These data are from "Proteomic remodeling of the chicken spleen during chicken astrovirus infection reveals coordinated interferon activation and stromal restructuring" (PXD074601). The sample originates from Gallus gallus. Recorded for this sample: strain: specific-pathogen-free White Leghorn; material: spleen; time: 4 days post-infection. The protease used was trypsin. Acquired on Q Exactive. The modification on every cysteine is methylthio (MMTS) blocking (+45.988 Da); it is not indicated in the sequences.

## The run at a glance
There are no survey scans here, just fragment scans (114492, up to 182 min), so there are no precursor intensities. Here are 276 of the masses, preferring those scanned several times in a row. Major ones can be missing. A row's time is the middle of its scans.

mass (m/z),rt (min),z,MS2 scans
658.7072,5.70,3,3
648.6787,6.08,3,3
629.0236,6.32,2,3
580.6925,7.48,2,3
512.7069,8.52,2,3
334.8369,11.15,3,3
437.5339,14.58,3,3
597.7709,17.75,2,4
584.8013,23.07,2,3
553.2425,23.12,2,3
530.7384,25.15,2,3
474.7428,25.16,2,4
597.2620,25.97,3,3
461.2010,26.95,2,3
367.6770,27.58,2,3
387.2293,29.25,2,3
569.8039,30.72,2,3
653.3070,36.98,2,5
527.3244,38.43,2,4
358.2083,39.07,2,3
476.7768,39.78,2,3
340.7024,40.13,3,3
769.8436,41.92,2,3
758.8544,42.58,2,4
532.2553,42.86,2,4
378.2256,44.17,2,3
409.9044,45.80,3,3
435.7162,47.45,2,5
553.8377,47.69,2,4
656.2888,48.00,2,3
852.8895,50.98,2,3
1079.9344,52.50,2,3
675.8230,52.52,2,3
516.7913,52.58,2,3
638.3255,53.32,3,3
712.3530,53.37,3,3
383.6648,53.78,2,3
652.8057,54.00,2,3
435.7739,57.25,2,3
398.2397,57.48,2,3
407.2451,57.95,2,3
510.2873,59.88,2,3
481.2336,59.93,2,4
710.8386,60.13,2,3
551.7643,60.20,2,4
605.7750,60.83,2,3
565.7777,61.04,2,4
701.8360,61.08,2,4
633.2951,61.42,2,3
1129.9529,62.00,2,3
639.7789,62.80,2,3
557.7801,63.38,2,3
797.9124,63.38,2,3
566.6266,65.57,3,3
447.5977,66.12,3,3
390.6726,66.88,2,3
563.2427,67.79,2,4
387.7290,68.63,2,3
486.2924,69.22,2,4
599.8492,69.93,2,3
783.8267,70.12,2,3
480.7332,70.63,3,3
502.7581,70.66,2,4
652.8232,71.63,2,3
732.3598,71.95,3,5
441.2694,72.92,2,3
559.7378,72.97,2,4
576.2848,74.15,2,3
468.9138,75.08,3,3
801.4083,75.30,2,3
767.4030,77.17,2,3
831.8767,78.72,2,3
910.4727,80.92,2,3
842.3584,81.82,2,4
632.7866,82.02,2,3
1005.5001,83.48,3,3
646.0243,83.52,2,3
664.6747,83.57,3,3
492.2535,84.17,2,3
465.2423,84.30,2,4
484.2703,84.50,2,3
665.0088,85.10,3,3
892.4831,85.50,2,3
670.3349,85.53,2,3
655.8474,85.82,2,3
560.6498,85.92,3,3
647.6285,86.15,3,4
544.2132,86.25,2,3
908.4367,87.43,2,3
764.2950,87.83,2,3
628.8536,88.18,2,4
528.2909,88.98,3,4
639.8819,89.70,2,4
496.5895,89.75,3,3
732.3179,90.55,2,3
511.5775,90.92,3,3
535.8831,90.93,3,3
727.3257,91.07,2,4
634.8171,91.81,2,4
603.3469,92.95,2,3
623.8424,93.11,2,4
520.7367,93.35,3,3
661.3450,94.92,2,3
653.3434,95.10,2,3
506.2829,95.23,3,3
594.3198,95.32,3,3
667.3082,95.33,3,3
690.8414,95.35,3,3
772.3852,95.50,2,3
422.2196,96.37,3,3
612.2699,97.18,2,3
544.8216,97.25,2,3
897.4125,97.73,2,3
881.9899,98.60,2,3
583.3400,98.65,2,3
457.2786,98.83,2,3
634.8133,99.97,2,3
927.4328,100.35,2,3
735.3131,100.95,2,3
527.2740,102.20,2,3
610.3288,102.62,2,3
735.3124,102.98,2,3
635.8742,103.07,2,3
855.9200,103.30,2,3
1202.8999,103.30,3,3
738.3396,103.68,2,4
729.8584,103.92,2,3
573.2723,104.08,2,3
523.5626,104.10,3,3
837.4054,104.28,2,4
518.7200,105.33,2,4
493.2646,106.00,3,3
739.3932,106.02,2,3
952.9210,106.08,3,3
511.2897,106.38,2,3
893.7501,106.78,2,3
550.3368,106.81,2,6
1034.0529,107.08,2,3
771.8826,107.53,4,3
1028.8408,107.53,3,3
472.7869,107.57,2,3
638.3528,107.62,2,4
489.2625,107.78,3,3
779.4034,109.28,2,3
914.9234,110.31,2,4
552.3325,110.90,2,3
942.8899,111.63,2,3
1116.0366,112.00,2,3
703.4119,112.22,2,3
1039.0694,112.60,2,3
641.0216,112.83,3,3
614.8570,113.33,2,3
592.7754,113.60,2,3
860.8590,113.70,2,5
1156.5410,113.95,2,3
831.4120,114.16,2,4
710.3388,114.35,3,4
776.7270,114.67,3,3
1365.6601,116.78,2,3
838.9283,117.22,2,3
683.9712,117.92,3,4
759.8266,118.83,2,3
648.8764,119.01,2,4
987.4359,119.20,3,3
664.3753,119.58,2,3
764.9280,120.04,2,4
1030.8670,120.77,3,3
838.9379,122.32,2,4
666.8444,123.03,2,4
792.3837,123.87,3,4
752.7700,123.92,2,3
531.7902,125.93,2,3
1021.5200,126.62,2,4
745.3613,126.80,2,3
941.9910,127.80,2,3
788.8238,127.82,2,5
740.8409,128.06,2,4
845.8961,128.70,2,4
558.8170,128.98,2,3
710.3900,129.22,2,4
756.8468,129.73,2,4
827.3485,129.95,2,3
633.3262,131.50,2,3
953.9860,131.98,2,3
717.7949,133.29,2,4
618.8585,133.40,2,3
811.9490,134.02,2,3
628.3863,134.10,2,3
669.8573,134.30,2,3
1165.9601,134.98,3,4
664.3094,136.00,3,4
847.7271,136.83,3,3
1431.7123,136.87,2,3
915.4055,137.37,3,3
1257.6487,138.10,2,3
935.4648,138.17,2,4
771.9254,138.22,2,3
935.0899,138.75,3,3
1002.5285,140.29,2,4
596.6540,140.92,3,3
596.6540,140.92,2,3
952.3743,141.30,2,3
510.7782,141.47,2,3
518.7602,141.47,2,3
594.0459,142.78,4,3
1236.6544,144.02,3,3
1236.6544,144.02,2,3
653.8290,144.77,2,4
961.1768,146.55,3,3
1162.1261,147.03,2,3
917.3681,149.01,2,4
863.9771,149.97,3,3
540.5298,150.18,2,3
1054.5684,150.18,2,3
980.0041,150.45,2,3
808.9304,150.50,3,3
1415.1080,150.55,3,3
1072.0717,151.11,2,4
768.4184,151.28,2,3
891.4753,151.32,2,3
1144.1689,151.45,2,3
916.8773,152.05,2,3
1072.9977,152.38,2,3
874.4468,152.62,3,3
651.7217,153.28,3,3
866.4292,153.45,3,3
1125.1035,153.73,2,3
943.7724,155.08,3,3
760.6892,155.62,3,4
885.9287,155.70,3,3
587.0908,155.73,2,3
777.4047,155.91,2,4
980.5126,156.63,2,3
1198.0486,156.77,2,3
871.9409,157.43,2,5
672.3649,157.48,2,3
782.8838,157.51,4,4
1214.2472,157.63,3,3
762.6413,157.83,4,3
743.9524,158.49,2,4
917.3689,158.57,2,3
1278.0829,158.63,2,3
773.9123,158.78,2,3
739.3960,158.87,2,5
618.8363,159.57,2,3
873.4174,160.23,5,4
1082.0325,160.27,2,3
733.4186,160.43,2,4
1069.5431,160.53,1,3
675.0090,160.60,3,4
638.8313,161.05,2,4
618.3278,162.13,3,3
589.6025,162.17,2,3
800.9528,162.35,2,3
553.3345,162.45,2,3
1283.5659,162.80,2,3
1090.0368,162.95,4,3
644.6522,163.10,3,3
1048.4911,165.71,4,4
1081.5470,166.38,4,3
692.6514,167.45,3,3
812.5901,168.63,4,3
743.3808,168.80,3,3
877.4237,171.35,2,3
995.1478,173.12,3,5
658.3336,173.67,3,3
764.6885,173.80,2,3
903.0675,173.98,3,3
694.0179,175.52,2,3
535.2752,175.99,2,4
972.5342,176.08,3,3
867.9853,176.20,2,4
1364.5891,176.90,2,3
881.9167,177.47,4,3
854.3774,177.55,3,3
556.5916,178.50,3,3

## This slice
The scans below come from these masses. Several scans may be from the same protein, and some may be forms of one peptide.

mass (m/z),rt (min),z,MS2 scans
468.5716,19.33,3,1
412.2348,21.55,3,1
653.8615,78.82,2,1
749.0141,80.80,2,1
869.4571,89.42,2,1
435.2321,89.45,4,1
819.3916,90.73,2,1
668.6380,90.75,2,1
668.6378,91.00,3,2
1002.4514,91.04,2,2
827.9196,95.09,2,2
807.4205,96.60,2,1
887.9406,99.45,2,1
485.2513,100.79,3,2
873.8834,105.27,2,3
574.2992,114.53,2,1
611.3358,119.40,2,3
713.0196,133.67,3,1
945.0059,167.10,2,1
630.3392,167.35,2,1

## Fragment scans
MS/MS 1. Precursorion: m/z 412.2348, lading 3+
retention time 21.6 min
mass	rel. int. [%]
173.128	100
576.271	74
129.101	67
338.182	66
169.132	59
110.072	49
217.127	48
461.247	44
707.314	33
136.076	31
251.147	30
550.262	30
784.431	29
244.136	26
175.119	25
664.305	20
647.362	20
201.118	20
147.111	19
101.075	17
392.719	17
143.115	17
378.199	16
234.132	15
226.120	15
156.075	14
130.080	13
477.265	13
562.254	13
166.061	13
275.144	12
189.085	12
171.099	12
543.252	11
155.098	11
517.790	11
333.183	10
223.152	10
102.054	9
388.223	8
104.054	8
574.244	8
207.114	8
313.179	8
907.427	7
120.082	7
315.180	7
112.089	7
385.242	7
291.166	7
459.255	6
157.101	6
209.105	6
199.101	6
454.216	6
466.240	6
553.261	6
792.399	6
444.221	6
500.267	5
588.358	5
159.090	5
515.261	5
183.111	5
Peaks accounted for: 147.111 y1, 291.166 y3, 378.199 y4, 477.265 y5, 784.431 y8, 392.719 y8^2, 461.247 y9^2, 517.790 y10^2, 129.101 y1-18, 459.255 y5-18, 183.111 b2-18, 173.128 a2, 110.072 imm. H
Peptide: TVLHHAVVSGSK - 99%
Source protein: Diacylglycerol kinase (DGKZ, A0A8V0ZLQ0)

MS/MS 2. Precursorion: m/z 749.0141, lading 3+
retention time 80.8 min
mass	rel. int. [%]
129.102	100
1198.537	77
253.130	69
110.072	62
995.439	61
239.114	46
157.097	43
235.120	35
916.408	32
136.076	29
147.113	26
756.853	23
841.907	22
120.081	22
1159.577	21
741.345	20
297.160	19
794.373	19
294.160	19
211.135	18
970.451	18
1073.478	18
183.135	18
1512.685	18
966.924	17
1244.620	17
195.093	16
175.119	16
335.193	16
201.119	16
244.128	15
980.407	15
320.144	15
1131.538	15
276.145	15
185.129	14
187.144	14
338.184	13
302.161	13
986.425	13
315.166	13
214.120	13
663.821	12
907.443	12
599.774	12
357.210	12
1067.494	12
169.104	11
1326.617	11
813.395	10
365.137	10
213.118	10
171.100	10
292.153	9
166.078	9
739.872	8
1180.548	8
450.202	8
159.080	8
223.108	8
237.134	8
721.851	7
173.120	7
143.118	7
Peaks accounted for: 147.113 y1, 335.193 y3, 741.345 y6, 970.451 y8, 1198.537 y10, 599.774 y10^2, 663.821 y11^2, 1512.685 y13, 756.853 y13^2, 813.395 y14^2, 841.907 y15^2, 916.408 y16^2, 966.924 y17^2, 995.439 y18^2, 1073.478 y20^2, 157.097 b2, 986.425 y18-18^2, 129.102 a2, 185.129 internal IA, 214.120 internal GVG, 244.128 internal DK, 315.166 internal ADK, 136.076 imm. Y
Peptide: VGVGTCGIADKPMTQYQDTSK - 99%
Source protein: Survival of motor neuron-related-splicing factor 30 (SMNDC1, E1BQK7)

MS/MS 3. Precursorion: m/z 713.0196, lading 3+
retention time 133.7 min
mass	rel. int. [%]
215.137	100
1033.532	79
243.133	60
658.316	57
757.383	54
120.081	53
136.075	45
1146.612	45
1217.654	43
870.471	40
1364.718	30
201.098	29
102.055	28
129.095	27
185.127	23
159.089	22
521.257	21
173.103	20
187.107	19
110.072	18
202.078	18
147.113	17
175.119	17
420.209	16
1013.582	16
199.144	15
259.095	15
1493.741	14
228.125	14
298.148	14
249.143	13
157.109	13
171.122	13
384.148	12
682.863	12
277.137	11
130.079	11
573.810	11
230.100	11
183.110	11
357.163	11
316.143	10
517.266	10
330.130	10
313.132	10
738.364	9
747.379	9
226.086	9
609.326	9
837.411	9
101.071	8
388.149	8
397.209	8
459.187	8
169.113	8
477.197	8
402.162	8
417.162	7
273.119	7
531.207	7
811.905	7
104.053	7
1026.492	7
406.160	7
Peaks accounted for: 147.113 y1, 420.209 y4, 521.257 y5, 658.316 y6, 757.383 y7, 870.471 y8, 1033.532 y9, 517.266 y9^2, 1146.612 y10, 573.810 y10^2, 1217.654 y11, 609.326 y11^2, 1364.718 y12, 682.863 y12^2, 1493.741 y13, 747.379 y13^2, 811.905 y14^2, 243.133 b2, 215.137 a2, 185.127 internal AL, 273.119 internal NSA, 330.130 internal AEE, 388.149 internal EEF-18, 402.162 internal ENSA, 406.160 internal EEF, 417.162 internal SAEE, 477.197 internal AEEF, 102.055 imm. E, 110.072 imm. H, 120.081 imm. F, 136.075 imm. Y
Peptide: IENSAEEFALYIVHTSGEK - 99%
Source protein: Ras association domain-containing protein 2 (RCJMB04_1l12, Q5ZML2)

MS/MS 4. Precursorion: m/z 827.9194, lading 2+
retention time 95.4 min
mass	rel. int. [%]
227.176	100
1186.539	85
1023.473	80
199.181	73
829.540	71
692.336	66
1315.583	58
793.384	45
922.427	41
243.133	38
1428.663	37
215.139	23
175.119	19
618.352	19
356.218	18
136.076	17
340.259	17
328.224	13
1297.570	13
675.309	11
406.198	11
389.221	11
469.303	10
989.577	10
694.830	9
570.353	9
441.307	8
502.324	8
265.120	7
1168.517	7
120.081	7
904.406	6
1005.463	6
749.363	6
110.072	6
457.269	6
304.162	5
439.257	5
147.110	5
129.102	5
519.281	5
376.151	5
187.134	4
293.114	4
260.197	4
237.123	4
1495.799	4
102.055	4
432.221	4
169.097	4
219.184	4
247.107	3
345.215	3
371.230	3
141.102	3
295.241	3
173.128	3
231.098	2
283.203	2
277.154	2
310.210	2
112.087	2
Peaks accounted for: 175.119 y1, 304.162 y2, 432.221 y3, 692.336 y5, 793.384 y6, 922.427 y7, 1023.473 y8, 1186.539 y9, 1315.583 y10, 1428.663 y11, 227.176 b2, 340.259 b3, 469.303 b4, 675.309 y5-17, 1005.463 y8-18, 1168.517 y9-18, 1297.570 y10-18, 199.181 a2, 441.307 a4, 215.139 internal LE-28, 231.098 internal TE, 237.123 internal YT-28, 243.133 internal LE, 247.107 internal YT-18, 265.120 internal YT, 293.114 internal EY, 356.218 internal LLE, 406.198 internal LEY, 519.281 internal LLEY, 102.055 imm. E, 112.087 imm. R-17, 136.076 imm. Y
Peptide: LLLEYTETPYQER - 99%
Source protein: Glutathione S-transferase 2 (GSTM2, P20136)

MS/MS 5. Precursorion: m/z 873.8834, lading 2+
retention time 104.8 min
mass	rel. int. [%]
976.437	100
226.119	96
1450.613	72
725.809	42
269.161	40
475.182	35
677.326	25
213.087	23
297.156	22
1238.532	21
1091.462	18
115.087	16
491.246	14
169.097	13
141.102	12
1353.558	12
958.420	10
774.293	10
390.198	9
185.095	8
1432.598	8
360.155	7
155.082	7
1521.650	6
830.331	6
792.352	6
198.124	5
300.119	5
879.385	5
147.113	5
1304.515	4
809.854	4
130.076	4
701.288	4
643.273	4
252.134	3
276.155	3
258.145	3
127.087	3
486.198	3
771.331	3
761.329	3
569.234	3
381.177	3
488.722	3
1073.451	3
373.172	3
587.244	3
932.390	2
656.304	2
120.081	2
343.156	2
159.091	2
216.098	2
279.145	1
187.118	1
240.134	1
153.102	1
Peaks accounted for: 147.113 y1, 276.155 y2, 390.198 y3, 491.246 y4, 677.326 y5, 792.352 y6, 879.385 y7, 976.437 y8, 488.722 y8^2, 1091.462 y9, 1238.532 y10, 1353.558 y11, 1450.613 y12, 725.809 y12^2, 1521.650 y13, 761.329 y13^2, 809.854 y14^2, 226.119 b3, 297.156 b4, 656.304 b7, 771.331 b8, 258.145 y2-18, 373.172 y3-17, 958.420 y8-18, 1073.451 y9-18, 1432.598 y12-18, 279.145 b4-18, 198.124 a3, 269.161 a4, 127.087 internal GP-28, 141.102 internal PA-28, 155.082 internal GP, 169.097 internal PA, 213.087 internal PD, 216.098 internal TN, 300.119 internal DPS, 360.155 internal PDF, 381.177 internal PAPD, 475.182 internal PDFD, 486.198 internal PSDW, 587.244 internal PSDWT, 643.273 internal PAPDFD, 701.288 internal PSDWTN, 120.081 imm. F, 159.091 imm. W
Peptide: AGPAPDFDPSDWTNEK - 99%
Source protein: Glutathione S-transferase 2 (GSTM2, P20136)

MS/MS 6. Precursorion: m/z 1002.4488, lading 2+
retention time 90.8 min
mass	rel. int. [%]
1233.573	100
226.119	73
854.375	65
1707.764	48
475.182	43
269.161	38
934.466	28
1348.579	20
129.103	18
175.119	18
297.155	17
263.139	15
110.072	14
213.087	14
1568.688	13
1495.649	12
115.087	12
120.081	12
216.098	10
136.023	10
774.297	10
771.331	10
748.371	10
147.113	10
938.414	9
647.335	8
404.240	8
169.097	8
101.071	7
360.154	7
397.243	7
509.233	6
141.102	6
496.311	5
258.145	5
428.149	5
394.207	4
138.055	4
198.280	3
Relative to scan 5, the neutral mass is about 257.13 Da heavier. Shared peaks include scan 5's b3, b4, b8 and y1. Moved by the same mass: scan 5's y3 to 647.335 (y5 here), y4 to 748.371 (y6 here), y5 to 934.466 (y7 here), y8 to 1233.573 (y10 here), y9 to 1348.579 (y11 here).
Peaks accounted for: 147.113 y1, 647.335 y5, 748.371 y6, 934.466 y7, 1233.573 y10, 1348.579 y11, 1495.649 y12, 1707.764 y14, 854.375 y14^2, 938.414 y16^2, 226.119 b3, 297.155 b4, 394.207 b5, 509.233 b6, 771.331 b8, 129.103 y1-18, 258.145 y2-18, 101.071 a2, 269.161 a4, 141.102 internal PA-28, 169.097 internal PA, 213.087 internal PD, 216.098 internal TN, 360.154 internal PDF, 475.182 internal PDFD, 120.081 imm. F
Peptide: AGPAPDFDPSDWTNEKEK - 99%
Source protein: Glutathione S-transferase 2 (GSTM2, P20136)

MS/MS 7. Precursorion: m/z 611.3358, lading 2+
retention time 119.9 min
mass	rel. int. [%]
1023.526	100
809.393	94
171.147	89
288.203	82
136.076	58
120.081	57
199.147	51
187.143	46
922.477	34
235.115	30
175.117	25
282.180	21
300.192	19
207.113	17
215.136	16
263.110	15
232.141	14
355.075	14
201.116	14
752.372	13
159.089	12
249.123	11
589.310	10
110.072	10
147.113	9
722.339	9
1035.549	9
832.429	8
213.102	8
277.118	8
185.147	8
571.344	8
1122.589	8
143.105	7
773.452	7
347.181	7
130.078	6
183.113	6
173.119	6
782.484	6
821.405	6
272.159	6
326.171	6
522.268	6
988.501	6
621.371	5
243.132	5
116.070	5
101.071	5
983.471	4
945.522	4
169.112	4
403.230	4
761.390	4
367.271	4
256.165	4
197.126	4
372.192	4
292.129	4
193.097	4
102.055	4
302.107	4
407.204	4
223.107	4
Peaks accounted for: 175.117 y1, 288.203 y2, 403.230 y3, 589.310 y4, 752.372 y5, 809.393 y6, 922.477 y7, 1023.526 y8, 1122.589 y9, 199.147 b2, 300.192 b3, 282.180 b3-18, 171.147 a2, 272.159 internal TLG, 136.076 imm. Y, 159.089 imm. W
Peptide: VVTLGYWDIR - 99%
Source protein: Glutathione S-transferase 2 (GSTM2, P20136)

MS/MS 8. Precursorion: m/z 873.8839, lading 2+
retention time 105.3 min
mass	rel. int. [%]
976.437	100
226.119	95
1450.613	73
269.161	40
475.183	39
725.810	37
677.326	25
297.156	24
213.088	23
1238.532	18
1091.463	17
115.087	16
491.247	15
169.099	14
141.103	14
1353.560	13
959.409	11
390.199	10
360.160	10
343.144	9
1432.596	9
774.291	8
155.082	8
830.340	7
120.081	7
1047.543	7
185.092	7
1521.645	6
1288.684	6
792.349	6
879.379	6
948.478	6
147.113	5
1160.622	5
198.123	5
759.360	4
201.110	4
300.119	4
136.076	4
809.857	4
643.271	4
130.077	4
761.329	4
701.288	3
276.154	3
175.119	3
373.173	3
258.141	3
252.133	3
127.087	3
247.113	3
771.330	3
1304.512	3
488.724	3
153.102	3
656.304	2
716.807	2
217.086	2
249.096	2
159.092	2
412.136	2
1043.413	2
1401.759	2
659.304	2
The same precursor as scan 5. Recurring here: that scan's y9, y10, y11, y12, y12^2, y13, y13^2 and y14^2.
Peaks accounted for: 147.113 y1, 276.154 y2, 390.199 y3, 491.247 y4, 677.326 y5, 792.349 y6, 879.379 y7, 976.437 y8, 488.724 y8^2, 1091.463 y9, 1238.532 y10, 1353.560 y11, 1450.613 y12, 725.810 y12^2, 1521.645 y13, 761.329 y13^2, 809.857 y14^2, 226.119 b3, 297.156 b4, 656.304 b7, 771.330 b8, 373.173 y3-17, 959.409 y8-17, 1432.596 y12-18, 716.807 y12-18^2, 198.123 a3, 269.161 a4, 127.087 internal GP-28, 141.103 internal PA-28, 155.082 internal GP, 169.099 internal PA, 185.092 internal PS, 213.088 internal PD, 300.119 internal DPS, 475.183 internal PDFD, 643.271 internal PAPDFD, 701.288 internal PSDWTN, 120.081 imm. F, 159.092 imm. W
Peptide: AGPAPDFDPSDWTNEK - 99%
Source protein: Glutathione S-transferase 2 (GSTM2, P20136)

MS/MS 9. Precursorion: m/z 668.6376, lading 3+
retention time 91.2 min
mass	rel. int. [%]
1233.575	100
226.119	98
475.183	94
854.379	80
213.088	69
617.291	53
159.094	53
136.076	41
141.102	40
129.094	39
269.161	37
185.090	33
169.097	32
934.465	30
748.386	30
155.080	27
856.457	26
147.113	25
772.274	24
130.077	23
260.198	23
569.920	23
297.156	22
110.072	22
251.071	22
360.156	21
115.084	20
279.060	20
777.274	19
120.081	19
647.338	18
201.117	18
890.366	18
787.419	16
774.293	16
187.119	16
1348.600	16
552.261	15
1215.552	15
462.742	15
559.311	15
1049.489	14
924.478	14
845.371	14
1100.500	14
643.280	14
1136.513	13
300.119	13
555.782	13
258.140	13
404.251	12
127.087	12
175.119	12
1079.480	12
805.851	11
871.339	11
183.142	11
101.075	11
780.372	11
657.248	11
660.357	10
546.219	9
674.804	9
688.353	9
The same neutral mass as scan 6, at another charge and at about the same time. The peaks in common include scan 6's b4, y1, y5, y6, y7, y10, y11 and y14^2.
Peaks accounted for: 147.113 y1, 404.251 y3, 647.338 y5, 748.386 y6, 934.465 y7, 1049.489 y8, 1136.513 y9, 1233.575 y10, 617.291 y10^2, 1348.600 y11, 674.804 y11^2, 805.851 y13^2, 854.379 y14^2, 226.119 b3, 297.156 b4, 845.371 y14-18^2, 269.161 a4, 300.119 internal DPS, 360.156 internal PDF, 475.183 internal PDFD, 120.081 imm. F, 159.094 imm. W
Peptide: AGPAPDFDPSDWTNEKEK - 99%
Source protein: Glutathione S-transferase 2 (GSTM2, P20136)

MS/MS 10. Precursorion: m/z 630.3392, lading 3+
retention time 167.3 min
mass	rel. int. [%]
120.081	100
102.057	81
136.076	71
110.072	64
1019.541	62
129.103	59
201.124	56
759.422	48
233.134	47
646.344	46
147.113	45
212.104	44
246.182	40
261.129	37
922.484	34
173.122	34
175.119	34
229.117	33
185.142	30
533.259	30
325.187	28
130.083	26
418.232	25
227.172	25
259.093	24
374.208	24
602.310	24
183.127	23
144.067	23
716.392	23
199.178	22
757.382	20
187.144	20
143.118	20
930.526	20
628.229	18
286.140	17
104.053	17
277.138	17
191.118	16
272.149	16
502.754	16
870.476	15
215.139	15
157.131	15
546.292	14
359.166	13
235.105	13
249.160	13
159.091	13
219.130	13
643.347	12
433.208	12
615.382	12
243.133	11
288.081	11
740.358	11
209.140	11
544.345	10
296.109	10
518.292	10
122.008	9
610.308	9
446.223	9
Peaks accounted for: 147.113 y1, 246.182 y2, 418.232 y4, 533.259 y5, 646.344 y6, 759.422 y7, 922.484 y8, 1019.541 y9, 546.292 b5, 643.347 b6, 757.382 b7, 870.476 b8, 129.103 y1-18, 740.358 b7-17, 143.118 a2, 286.140 internal GLD, 288.081 internal DGD, 325.187 internal PNL, 374.208 internal LPY, 433.208 internal GLDF, 120.081 imm. F, 136.076 imm. Y
Peptide: LGLDFPNLPYLIDGDVK - 99%
Source protein: Glutathione S-transferase 2 (GSTM2, P20136)

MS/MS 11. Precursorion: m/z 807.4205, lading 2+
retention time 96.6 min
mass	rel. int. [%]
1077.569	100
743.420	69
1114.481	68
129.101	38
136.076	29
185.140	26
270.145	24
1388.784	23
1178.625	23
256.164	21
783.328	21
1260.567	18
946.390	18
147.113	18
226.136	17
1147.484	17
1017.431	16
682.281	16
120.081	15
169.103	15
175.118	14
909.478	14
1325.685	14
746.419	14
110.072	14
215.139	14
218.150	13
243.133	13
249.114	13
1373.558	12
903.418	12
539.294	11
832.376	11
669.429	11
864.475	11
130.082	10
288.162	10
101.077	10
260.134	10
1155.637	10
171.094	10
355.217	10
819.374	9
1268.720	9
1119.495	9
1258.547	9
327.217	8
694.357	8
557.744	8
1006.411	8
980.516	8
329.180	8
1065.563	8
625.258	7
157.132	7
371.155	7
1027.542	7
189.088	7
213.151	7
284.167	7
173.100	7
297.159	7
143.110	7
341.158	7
Peaks accounted for: 175.118 y1, 746.419 y7, 909.478 y8, 980.516 y9, 1077.569 y10, 539.294 y10^2, 1178.625 y11, 1325.685 y12, 189.088 b2, 270.145 b3-18, 329.180 internal ITN, 120.081 imm. F, 136.076 imm. Y
Peptide: TSVFTPAYGSITNVR at M+1 - 99%
Source protein: Ras association domain-containing protein 2 (RCJMB04_1l12, Q5ZML2)

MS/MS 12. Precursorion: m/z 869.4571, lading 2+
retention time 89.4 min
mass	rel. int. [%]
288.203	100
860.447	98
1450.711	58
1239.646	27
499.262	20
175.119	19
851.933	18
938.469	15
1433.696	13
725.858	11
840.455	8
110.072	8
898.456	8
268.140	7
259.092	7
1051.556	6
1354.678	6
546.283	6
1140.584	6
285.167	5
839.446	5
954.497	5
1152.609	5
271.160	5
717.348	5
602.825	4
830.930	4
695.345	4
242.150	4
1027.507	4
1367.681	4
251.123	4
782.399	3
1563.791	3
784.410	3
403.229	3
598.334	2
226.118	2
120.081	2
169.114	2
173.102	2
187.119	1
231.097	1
Peaks accounted for: 175.119 y1, 288.203 y2, 403.229 y3, 784.410 y6, 898.456 y7, 1027.507 y8, 1140.584 y9, 1239.646 y10, 1354.678 y11, 285.167 b2, 499.262 b4, 598.334 b5, 840.455 b7, 954.497 b8, 546.283 b9^2, 602.825 b10^2, 1450.711 b12, 725.858 b12^2, 1563.791 b13, 782.399 b13^2, 268.140 b2-17, 1433.696 b12-17, 717.348 b12-17^2, 860.447 precursor-18^2, 110.072 imm. H
Peptide: QRVDVLENHLMDLR - 99%
Source protein: Glutathione S-transferase 2 (GSTM2, P20136)

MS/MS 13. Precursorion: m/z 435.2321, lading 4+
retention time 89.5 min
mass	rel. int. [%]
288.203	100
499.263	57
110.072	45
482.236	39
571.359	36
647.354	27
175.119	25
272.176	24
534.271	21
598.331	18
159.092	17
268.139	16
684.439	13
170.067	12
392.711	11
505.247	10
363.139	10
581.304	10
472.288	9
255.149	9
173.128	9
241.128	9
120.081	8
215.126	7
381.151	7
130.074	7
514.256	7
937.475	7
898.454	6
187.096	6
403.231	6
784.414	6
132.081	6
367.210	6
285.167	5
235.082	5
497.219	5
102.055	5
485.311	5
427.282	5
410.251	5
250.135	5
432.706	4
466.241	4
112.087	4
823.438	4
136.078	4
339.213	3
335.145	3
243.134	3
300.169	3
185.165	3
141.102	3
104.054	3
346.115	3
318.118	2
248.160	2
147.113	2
The same neutral mass as scan 12, in a different charge state and at about the same time. The peaks in common include that scan's b2, b4, b5, y1, y2, y3, y6 and y7.
Peaks accounted for: 175.119 y1, 288.203 y2, 403.231 y3, 534.271 y4, 647.354 y5, 784.414 y6, 392.711 y6^2, 898.454 y7, 514.256 y8^2, 285.167 b2, 499.263 b4, 250.135 b4^2, 598.331 b5, 505.247 y8-18^2, 268.139 b2-17, 367.210 b3-17, 482.236 b4-17, 241.128 b4-18^2, 581.304 b5-17, 823.438 b7-17, 937.475 b8-17, 243.134 internal LE, 363.139 internal ENH-18, 381.151 internal ENH, 497.219 internal HLMD, 102.055 imm. E, 104.054 imm. M, 110.072 imm. H, 112.087 imm. R-17
Peptide: QRVDVLENHLMDLR - 99%
Source protein: Glutathione S-transferase 2 (GSTM2, P20136)

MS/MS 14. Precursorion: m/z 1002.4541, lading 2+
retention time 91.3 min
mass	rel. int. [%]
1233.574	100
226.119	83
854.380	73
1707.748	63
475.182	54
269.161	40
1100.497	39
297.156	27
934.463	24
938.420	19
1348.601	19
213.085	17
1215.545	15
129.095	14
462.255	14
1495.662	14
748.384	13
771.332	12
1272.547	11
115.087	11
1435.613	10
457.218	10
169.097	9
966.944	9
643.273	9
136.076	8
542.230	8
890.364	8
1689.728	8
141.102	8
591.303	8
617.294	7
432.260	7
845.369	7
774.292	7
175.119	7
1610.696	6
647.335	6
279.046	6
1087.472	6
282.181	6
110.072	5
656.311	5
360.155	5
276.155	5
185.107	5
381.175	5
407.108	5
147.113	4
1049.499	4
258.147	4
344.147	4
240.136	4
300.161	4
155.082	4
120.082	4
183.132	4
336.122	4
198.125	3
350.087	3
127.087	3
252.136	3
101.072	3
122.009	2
Same neutral mass as scan 9, in a different charge state and at about the same time. The peaks in common include scan 9's y5, y6, y7, y8, y10, y10^2, y11 and y14^2.
Peaks accounted for: 147.113 y1, 276.155 y2, 647.335 y5, 748.384 y6, 934.463 y7, 1049.499 y8, 1233.574 y10, 617.294 y10^2, 1348.601 y11, 1495.662 y12, 1610.696 y13, 1707.748 y14, 854.380 y14^2, 938.420 y16^2, 226.119 b3, 297.156 b4, 771.332 b8, 258.147 y2-18, 1689.728 y14-18, 845.369 y14-18^2, 101.072 a2, 198.125 a3, 269.161 a4, 127.087 internal GP-28, 141.102 internal PA-28, 155.082 internal GP, 169.097 internal PA, 213.085 internal PD, 360.155 internal PDF, 381.175 internal PAPD, 475.182 internal PDFD, 643.273 internal PAPDFD, 120.082 imm. F
Peptide: AGPAPDFDPSDWTNEKEK - 99%
Source protein: Glutathione S-transferase 2 (GSTM2, P20136)

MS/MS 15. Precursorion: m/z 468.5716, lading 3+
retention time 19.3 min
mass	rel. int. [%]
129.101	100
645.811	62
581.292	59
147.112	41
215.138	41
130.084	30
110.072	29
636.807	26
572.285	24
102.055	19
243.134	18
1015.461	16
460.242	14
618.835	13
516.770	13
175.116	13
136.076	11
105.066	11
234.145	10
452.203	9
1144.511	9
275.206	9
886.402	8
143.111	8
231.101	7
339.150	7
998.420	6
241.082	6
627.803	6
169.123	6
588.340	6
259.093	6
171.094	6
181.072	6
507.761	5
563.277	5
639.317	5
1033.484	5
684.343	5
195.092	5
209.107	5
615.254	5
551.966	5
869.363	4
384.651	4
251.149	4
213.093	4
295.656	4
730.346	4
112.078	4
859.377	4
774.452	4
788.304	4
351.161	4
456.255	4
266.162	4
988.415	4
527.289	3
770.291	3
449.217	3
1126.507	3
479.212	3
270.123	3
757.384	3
Peaks accounted for: 147.112 y1, 275.206 y2, 774.452 y6, 516.770 y8^2, 581.292 y9^2, 645.811 y10^2, 243.134 b2, 129.101 y1-18, 130.084 y1-17, 507.761 y8-18^2, 572.285 y9-18^2, 636.807 y10-18^2, 215.138 a2, 241.082 internal EE-18, 259.093 internal EE, 102.055 imm. E
Peptide: LEEEEDREVKK - 90%
Source protein: Ras association domain-containing protein 2 (RCJMB04_1l12, Q5ZML2)

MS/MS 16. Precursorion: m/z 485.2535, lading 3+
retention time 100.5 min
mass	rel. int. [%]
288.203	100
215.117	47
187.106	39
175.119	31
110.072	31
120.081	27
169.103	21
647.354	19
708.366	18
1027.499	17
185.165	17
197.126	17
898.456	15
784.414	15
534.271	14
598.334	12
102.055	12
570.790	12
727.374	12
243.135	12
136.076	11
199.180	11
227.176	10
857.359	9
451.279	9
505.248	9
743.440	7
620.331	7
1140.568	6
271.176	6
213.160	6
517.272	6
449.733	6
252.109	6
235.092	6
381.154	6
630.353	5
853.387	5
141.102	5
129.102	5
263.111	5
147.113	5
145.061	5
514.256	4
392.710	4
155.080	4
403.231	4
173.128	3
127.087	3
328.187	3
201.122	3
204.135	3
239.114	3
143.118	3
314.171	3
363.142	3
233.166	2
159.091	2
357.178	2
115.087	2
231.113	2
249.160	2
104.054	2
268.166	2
Relative to scan 13, the neutral mass is about 284.16 Da lighter. Shared peaks include that scan's y2, y3, y4, y5, y6, y6^2, y7 and y8^2. Shifted by that mass: that scan's b5 to 314.171 (b3 here).
Peaks accounted for: 175.119 y1, 288.203 y2, 403.231 y3, 534.271 y4, 647.354 y5, 784.414 y6, 392.710 y6^2, 898.456 y7, 449.733 y7^2, 1027.499 y8, 514.256 y8^2, 570.790 y9^2, 620.331 y10^2, 314.171 b3, 271.176 y2-17, 505.248 y8-18^2, 187.106 a2, 727.374 precursor^2, 185.165 internal VL-28, 213.160 internal VL, 243.135 internal LE, 252.109 internal NH, 328.187 internal DVL, 357.178 internal LEN, 363.142 internal ENH-18, 381.154 internal ENH, 102.055 imm. E, 104.054 imm. M, 110.072 imm. H
Peptide: VDVLENHLMDLR - 99%
Source protein: Glutathione S-transferase 2 (GSTM2, P20136)

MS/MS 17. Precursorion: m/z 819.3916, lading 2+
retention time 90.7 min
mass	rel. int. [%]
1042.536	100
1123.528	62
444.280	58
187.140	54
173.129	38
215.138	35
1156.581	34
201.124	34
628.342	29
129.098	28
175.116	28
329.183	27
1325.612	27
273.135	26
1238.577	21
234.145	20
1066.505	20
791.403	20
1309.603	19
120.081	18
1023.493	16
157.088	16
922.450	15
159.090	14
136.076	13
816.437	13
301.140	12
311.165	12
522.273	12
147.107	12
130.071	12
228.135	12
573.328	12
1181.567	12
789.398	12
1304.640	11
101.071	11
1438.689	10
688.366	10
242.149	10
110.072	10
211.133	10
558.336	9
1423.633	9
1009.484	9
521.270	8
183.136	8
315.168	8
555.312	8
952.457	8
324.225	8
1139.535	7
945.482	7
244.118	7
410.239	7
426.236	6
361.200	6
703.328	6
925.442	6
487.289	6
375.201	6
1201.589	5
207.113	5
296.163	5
Peaks accounted for: 234.145 y2, 444.280 y4, 573.328 y5, 789.398 y7, 952.457 y8, 1009.484 y9, 1066.505 y10, 1123.528 y11, 1309.603 y12, 1423.633 y13, 215.138 b2, 329.183 b3, 555.312 y5-18, 703.328 y13-18^2, 311.165 b3-18, 136.076 imm. Y, 159.090 imm. W
Peptide: TLNWGGGYTDEPLSK - 99%
Source protein: Diacylglycerol kinase (DGKZ, A0A8V0ZLQ0)

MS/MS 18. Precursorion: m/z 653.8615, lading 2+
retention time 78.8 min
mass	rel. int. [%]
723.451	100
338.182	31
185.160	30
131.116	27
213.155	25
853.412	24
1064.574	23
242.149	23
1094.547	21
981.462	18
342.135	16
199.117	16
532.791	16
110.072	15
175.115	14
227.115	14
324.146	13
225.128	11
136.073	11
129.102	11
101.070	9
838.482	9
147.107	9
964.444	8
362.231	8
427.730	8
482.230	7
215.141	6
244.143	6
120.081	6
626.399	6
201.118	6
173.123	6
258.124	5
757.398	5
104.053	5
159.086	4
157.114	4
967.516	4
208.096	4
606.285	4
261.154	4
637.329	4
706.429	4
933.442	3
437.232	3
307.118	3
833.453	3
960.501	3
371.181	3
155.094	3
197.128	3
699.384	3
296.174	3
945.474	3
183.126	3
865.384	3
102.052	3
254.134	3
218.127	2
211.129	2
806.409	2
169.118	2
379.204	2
Peaks accounted for: 175.115 y1, 626.399 y5, 723.451 y6, 362.231 y6^2, 838.482 y7, 967.516 y8, 1064.574 y9, 532.791 y9^2, 242.149 b2, 706.429 y6-17, 101.070 imm. Q
Peptide: LQPEDPPQLLR at M+1 - 99%
Source protein: Ras association domain-containing protein 2 (RCJMB04_1l12, Q5ZML2)

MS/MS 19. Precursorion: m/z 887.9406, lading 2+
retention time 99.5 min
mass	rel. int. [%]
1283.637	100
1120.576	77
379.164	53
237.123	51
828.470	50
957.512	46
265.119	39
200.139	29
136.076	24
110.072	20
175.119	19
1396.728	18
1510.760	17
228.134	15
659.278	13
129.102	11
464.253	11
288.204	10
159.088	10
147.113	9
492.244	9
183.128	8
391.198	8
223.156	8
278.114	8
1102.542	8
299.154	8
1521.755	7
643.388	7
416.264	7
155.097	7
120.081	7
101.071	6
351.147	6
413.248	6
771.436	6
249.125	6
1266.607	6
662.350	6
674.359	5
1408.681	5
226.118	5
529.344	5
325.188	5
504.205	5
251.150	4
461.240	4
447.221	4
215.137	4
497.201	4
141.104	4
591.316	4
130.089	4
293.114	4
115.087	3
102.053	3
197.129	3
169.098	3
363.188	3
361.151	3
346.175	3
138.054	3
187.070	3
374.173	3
Peaks accounted for: 175.119 y1, 288.204 y2, 416.264 y3, 529.344 y4, 643.388 y5, 771.436 y6, 828.470 y7, 957.512 y8, 1120.576 y9, 1283.637 y10, 1396.728 y11, 1510.760 y12, 265.119 b2, 379.164 b3, 492.244 b4, 1266.607 y10-17, 361.151 b3-18, 237.123 a2, 464.253 a4, 187.070 internal EG, 200.139 internal NI-28, 228.134 internal NI, 278.114 internal YN, 293.114 internal YE, 391.198 internal YNI, 101.071 imm. Q, 136.076 imm. Y
Peptide: TYNIYYEGQNLQLR - 99%
Source protein: Ras association domain-containing protein 2 (RCJMB04_1l12, Q5ZML2)

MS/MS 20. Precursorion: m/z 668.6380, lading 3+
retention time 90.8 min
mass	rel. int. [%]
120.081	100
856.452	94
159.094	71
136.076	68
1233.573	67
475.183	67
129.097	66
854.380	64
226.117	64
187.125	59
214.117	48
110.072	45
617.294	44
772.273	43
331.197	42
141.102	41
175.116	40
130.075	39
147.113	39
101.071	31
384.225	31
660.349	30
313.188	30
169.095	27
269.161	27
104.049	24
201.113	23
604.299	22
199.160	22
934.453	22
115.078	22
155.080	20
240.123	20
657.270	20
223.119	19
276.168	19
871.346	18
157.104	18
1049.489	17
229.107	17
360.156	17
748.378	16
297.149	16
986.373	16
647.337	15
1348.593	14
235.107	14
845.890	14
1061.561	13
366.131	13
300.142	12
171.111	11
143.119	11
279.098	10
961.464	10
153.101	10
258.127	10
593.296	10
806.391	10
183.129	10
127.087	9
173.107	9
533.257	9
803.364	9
Same precursor as scan 9. Recurring here: that scan's y5, y6, y7, y8, y10, y10^2, y11 and y14^2.
Peaks accounted for: 147.113 y1, 647.337 y5, 748.378 y6, 934.453 y7, 1049.489 y8, 1233.573 y10, 617.294 y10^2, 1348.593 y11, 854.380 y14^2, 226.117 b3, 101.071 a2, 360.156 internal PDF, 475.183 internal PDFD, 120.081 imm. F, 159.094 imm. W
Peptide: AGPAPDFDPSDWTNEKEK - 99%
Source protein: Glutathione S-transferase 2 (GSTM2, P20136)

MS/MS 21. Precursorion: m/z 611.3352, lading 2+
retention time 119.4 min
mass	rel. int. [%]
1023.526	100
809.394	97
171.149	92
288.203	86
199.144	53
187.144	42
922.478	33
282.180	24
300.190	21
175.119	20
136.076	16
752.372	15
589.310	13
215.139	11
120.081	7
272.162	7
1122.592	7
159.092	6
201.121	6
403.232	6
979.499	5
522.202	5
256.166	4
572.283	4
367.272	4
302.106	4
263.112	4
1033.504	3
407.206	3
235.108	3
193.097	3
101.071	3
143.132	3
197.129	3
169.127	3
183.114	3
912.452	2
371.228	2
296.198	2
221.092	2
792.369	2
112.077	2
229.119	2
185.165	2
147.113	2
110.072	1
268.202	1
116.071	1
The same precursor as scan 7. Recurring here: scan 7's y2, y3, y4, y5, y6, y7, y8 and y9.
Peaks accounted for: 175.119 y1, 288.203 y2, 403.232 y3, 589.310 y4, 752.372 y5, 809.394 y6, 922.478 y7, 1023.526 y8, 1122.592 y9, 199.144 b2, 300.190 b3, 572.283 y4-17, 792.369 y6-17, 282.180 b3-18, 171.149 a2, 183.114 internal VT-18, 187.144 internal TL-28, 193.097 internal GY-28, 197.129 internal TL-18, 201.121 internal VT, 215.139 internal TL, 221.092 internal GY, 229.119 internal DI, 272.162 internal TLG, 371.228 internal VTLG, 522.202 internal GYWD, 136.076 imm. Y, 159.092 imm. W
Peptide: VVTLGYWDIR - 99%
Source protein: Glutathione S-transferase 2 (GSTM2, P20136)

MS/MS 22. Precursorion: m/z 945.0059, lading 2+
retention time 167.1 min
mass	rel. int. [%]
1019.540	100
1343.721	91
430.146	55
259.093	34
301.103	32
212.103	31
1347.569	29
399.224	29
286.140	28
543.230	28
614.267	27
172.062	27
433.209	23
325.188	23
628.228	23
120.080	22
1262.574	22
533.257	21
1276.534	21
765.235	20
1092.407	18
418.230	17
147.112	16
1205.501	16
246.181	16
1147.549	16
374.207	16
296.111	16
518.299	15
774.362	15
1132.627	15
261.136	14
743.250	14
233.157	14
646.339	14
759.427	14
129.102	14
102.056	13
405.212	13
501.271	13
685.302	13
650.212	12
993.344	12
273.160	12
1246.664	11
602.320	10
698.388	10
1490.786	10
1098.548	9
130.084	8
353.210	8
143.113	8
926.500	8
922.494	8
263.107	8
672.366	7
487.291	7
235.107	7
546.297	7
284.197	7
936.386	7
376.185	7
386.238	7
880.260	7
The same neutral mass as scan 10, at another charge and at about the same time. Recurring here: that scan's y1, y2, y4, y5, y6, y7, y8 and y9.
Peaks accounted for: 147.112 y1, 246.181 y2, 418.230 y4, 533.257 y5, 646.339 y6, 759.427 y7, 922.494 y8, 1019.540 y9, 1132.627 y10, 1246.664 y11, 1343.721 y12, 672.366 y12^2, 1490.786 y13, 284.197 b3, 399.224 b4, 546.297 b5, 129.102 y1-18, 130.084 y1-17, 501.271 y9-18^2, 518.299 a5, 286.140 internal GLD, 325.188 internal PNL, 374.207 internal LPY, 376.185 internal LDF, 433.209 internal GLDF, 487.291 internal LPYL, 602.320 internal PYLID, 698.388 internal PNLPYL, 120.080 imm. F
Peptide: LGLDFPNLPYLIDGDVK - 99%
Source protein: Glutathione S-transferase 2 (GSTM2, P20136)

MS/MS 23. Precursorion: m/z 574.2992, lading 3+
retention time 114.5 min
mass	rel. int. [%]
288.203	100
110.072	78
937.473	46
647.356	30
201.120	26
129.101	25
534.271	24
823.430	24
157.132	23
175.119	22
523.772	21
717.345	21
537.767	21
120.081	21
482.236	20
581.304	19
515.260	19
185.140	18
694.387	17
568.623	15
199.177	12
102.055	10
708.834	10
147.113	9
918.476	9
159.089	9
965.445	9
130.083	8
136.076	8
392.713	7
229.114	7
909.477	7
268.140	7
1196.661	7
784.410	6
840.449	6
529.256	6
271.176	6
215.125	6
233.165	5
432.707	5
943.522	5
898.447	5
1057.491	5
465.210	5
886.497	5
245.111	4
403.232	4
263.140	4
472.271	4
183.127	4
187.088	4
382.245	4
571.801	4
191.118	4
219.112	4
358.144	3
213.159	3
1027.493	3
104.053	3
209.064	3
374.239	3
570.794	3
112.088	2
Relative to scan 13, the neutral mass is about 17.02 Da lighter. Shared peaks include that scan's y1, y2, y3, y4, y5, y6, y6^2 and y7. Moved by the same mass: that scan's b2 to 268.140, b4 to 482.236, b5 to 581.304.
Peaks accounted for: 175.119 y1, 288.203 y2, 403.232 y3, 534.271 y4, 647.356 y5, 784.410 y6, 392.713 y6^2, 898.447 y7, 1027.493 y8, 570.794 y9^2, 268.140 b2, 482.236 b4, 581.304 b5, 694.387 b6, 823.430 b7, 937.473 b8, 537.767 b9^2, 717.345 b12^2, 271.176 y2-17, 465.210 b4-17, 529.256 b9-17^2, 708.834 b12-17^2, 909.477 a8, 568.623 precursor-17^3, 213.159 internal VL, 102.055 imm. E, 104.053 imm. M, 110.072 imm. H, 112.088 imm. R-17
Peptide: (pyro)-QRVDVLENHLMDLR - 99%
Source protein: Glutathione S-transferase 2 (GSTM2, P20136)

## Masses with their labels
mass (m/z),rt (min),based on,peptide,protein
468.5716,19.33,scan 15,LEEEEDREVKK,Ras association domain-containing protein 2 (Q5ZML2)
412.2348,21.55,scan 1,TVLHHAVVSGSK,DGKZ
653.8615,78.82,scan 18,LQPEDPPQLLR at M+1,Ras association domain-containing protein 2 (Q5ZML2)
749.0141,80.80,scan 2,VGVGTCGIADKPMTQYQDTSK,SMNDC1
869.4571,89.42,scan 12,QRVDVLENHLMDLR,GSTM2
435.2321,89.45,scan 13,QRVDVLENHLMDLR,GSTM2
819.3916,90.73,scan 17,TLNWGGGYTDEPLSK,DGKZ
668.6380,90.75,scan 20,AGPAPDFDPSDWTNEKEK,GSTM2
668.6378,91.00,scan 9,AGPAPDFDPSDWTNEKEK,GSTM2
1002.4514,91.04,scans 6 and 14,AGPAPDFDPSDWTNEKEK,GSTM2
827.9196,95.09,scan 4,LLLEYTETPYQER,GSTM2
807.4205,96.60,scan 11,TSVFTPAYGSITNVR at M+1,Ras association domain-containing protein 2 (Q5ZML2)
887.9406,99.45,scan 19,TYNIYYEGQNLQLR,Ras association domain-containing protein 2 (Q5ZML2)
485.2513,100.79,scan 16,VDVLENHLMDLR,GSTM2
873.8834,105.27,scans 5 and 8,AGPAPDFDPSDWTNEK,GSTM2
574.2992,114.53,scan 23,(pyro)-QRVDVLENHLMDLR,GSTM2
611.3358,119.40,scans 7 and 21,VVTLGYWDIR,GSTM2
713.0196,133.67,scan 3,IENSAEEFALYIVHTSGEK,Ras association domain-containing protein 2 (Q5ZML2)
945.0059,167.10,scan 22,LGLDFPNLPYLIDGDVK,GSTM2
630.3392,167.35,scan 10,LGLDFPNLPYLIDGDVK,GSTM2

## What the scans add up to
- Scans 1 and 17: 2 peptides of Diacylglycerol kinase (DGKZ, A0A8V0ZLQ0). These scans cover residues 600-614 and 1052-1063 of its 1156 residues.
- Scans 3, 11, 15, 18 and 19: 5 peptides of Ras association domain-containing protein 2 (RCJMB04_1l12, Q5ZML2). These scans cover residues 29-42, 130-140, 178-192, 212-230 and 288-298 of its 324 residues.
- Scans 4, 5, 6, 7, 8, 9, 10, 12, 13, 14, 16, 20, 21, 22 and 23: 7 peptides of Glutathione S-transferase 2 (GSTM2, P20136). These scans cover residues 2-11, 19-31, 35-69 and 95-108 of its 220 residues.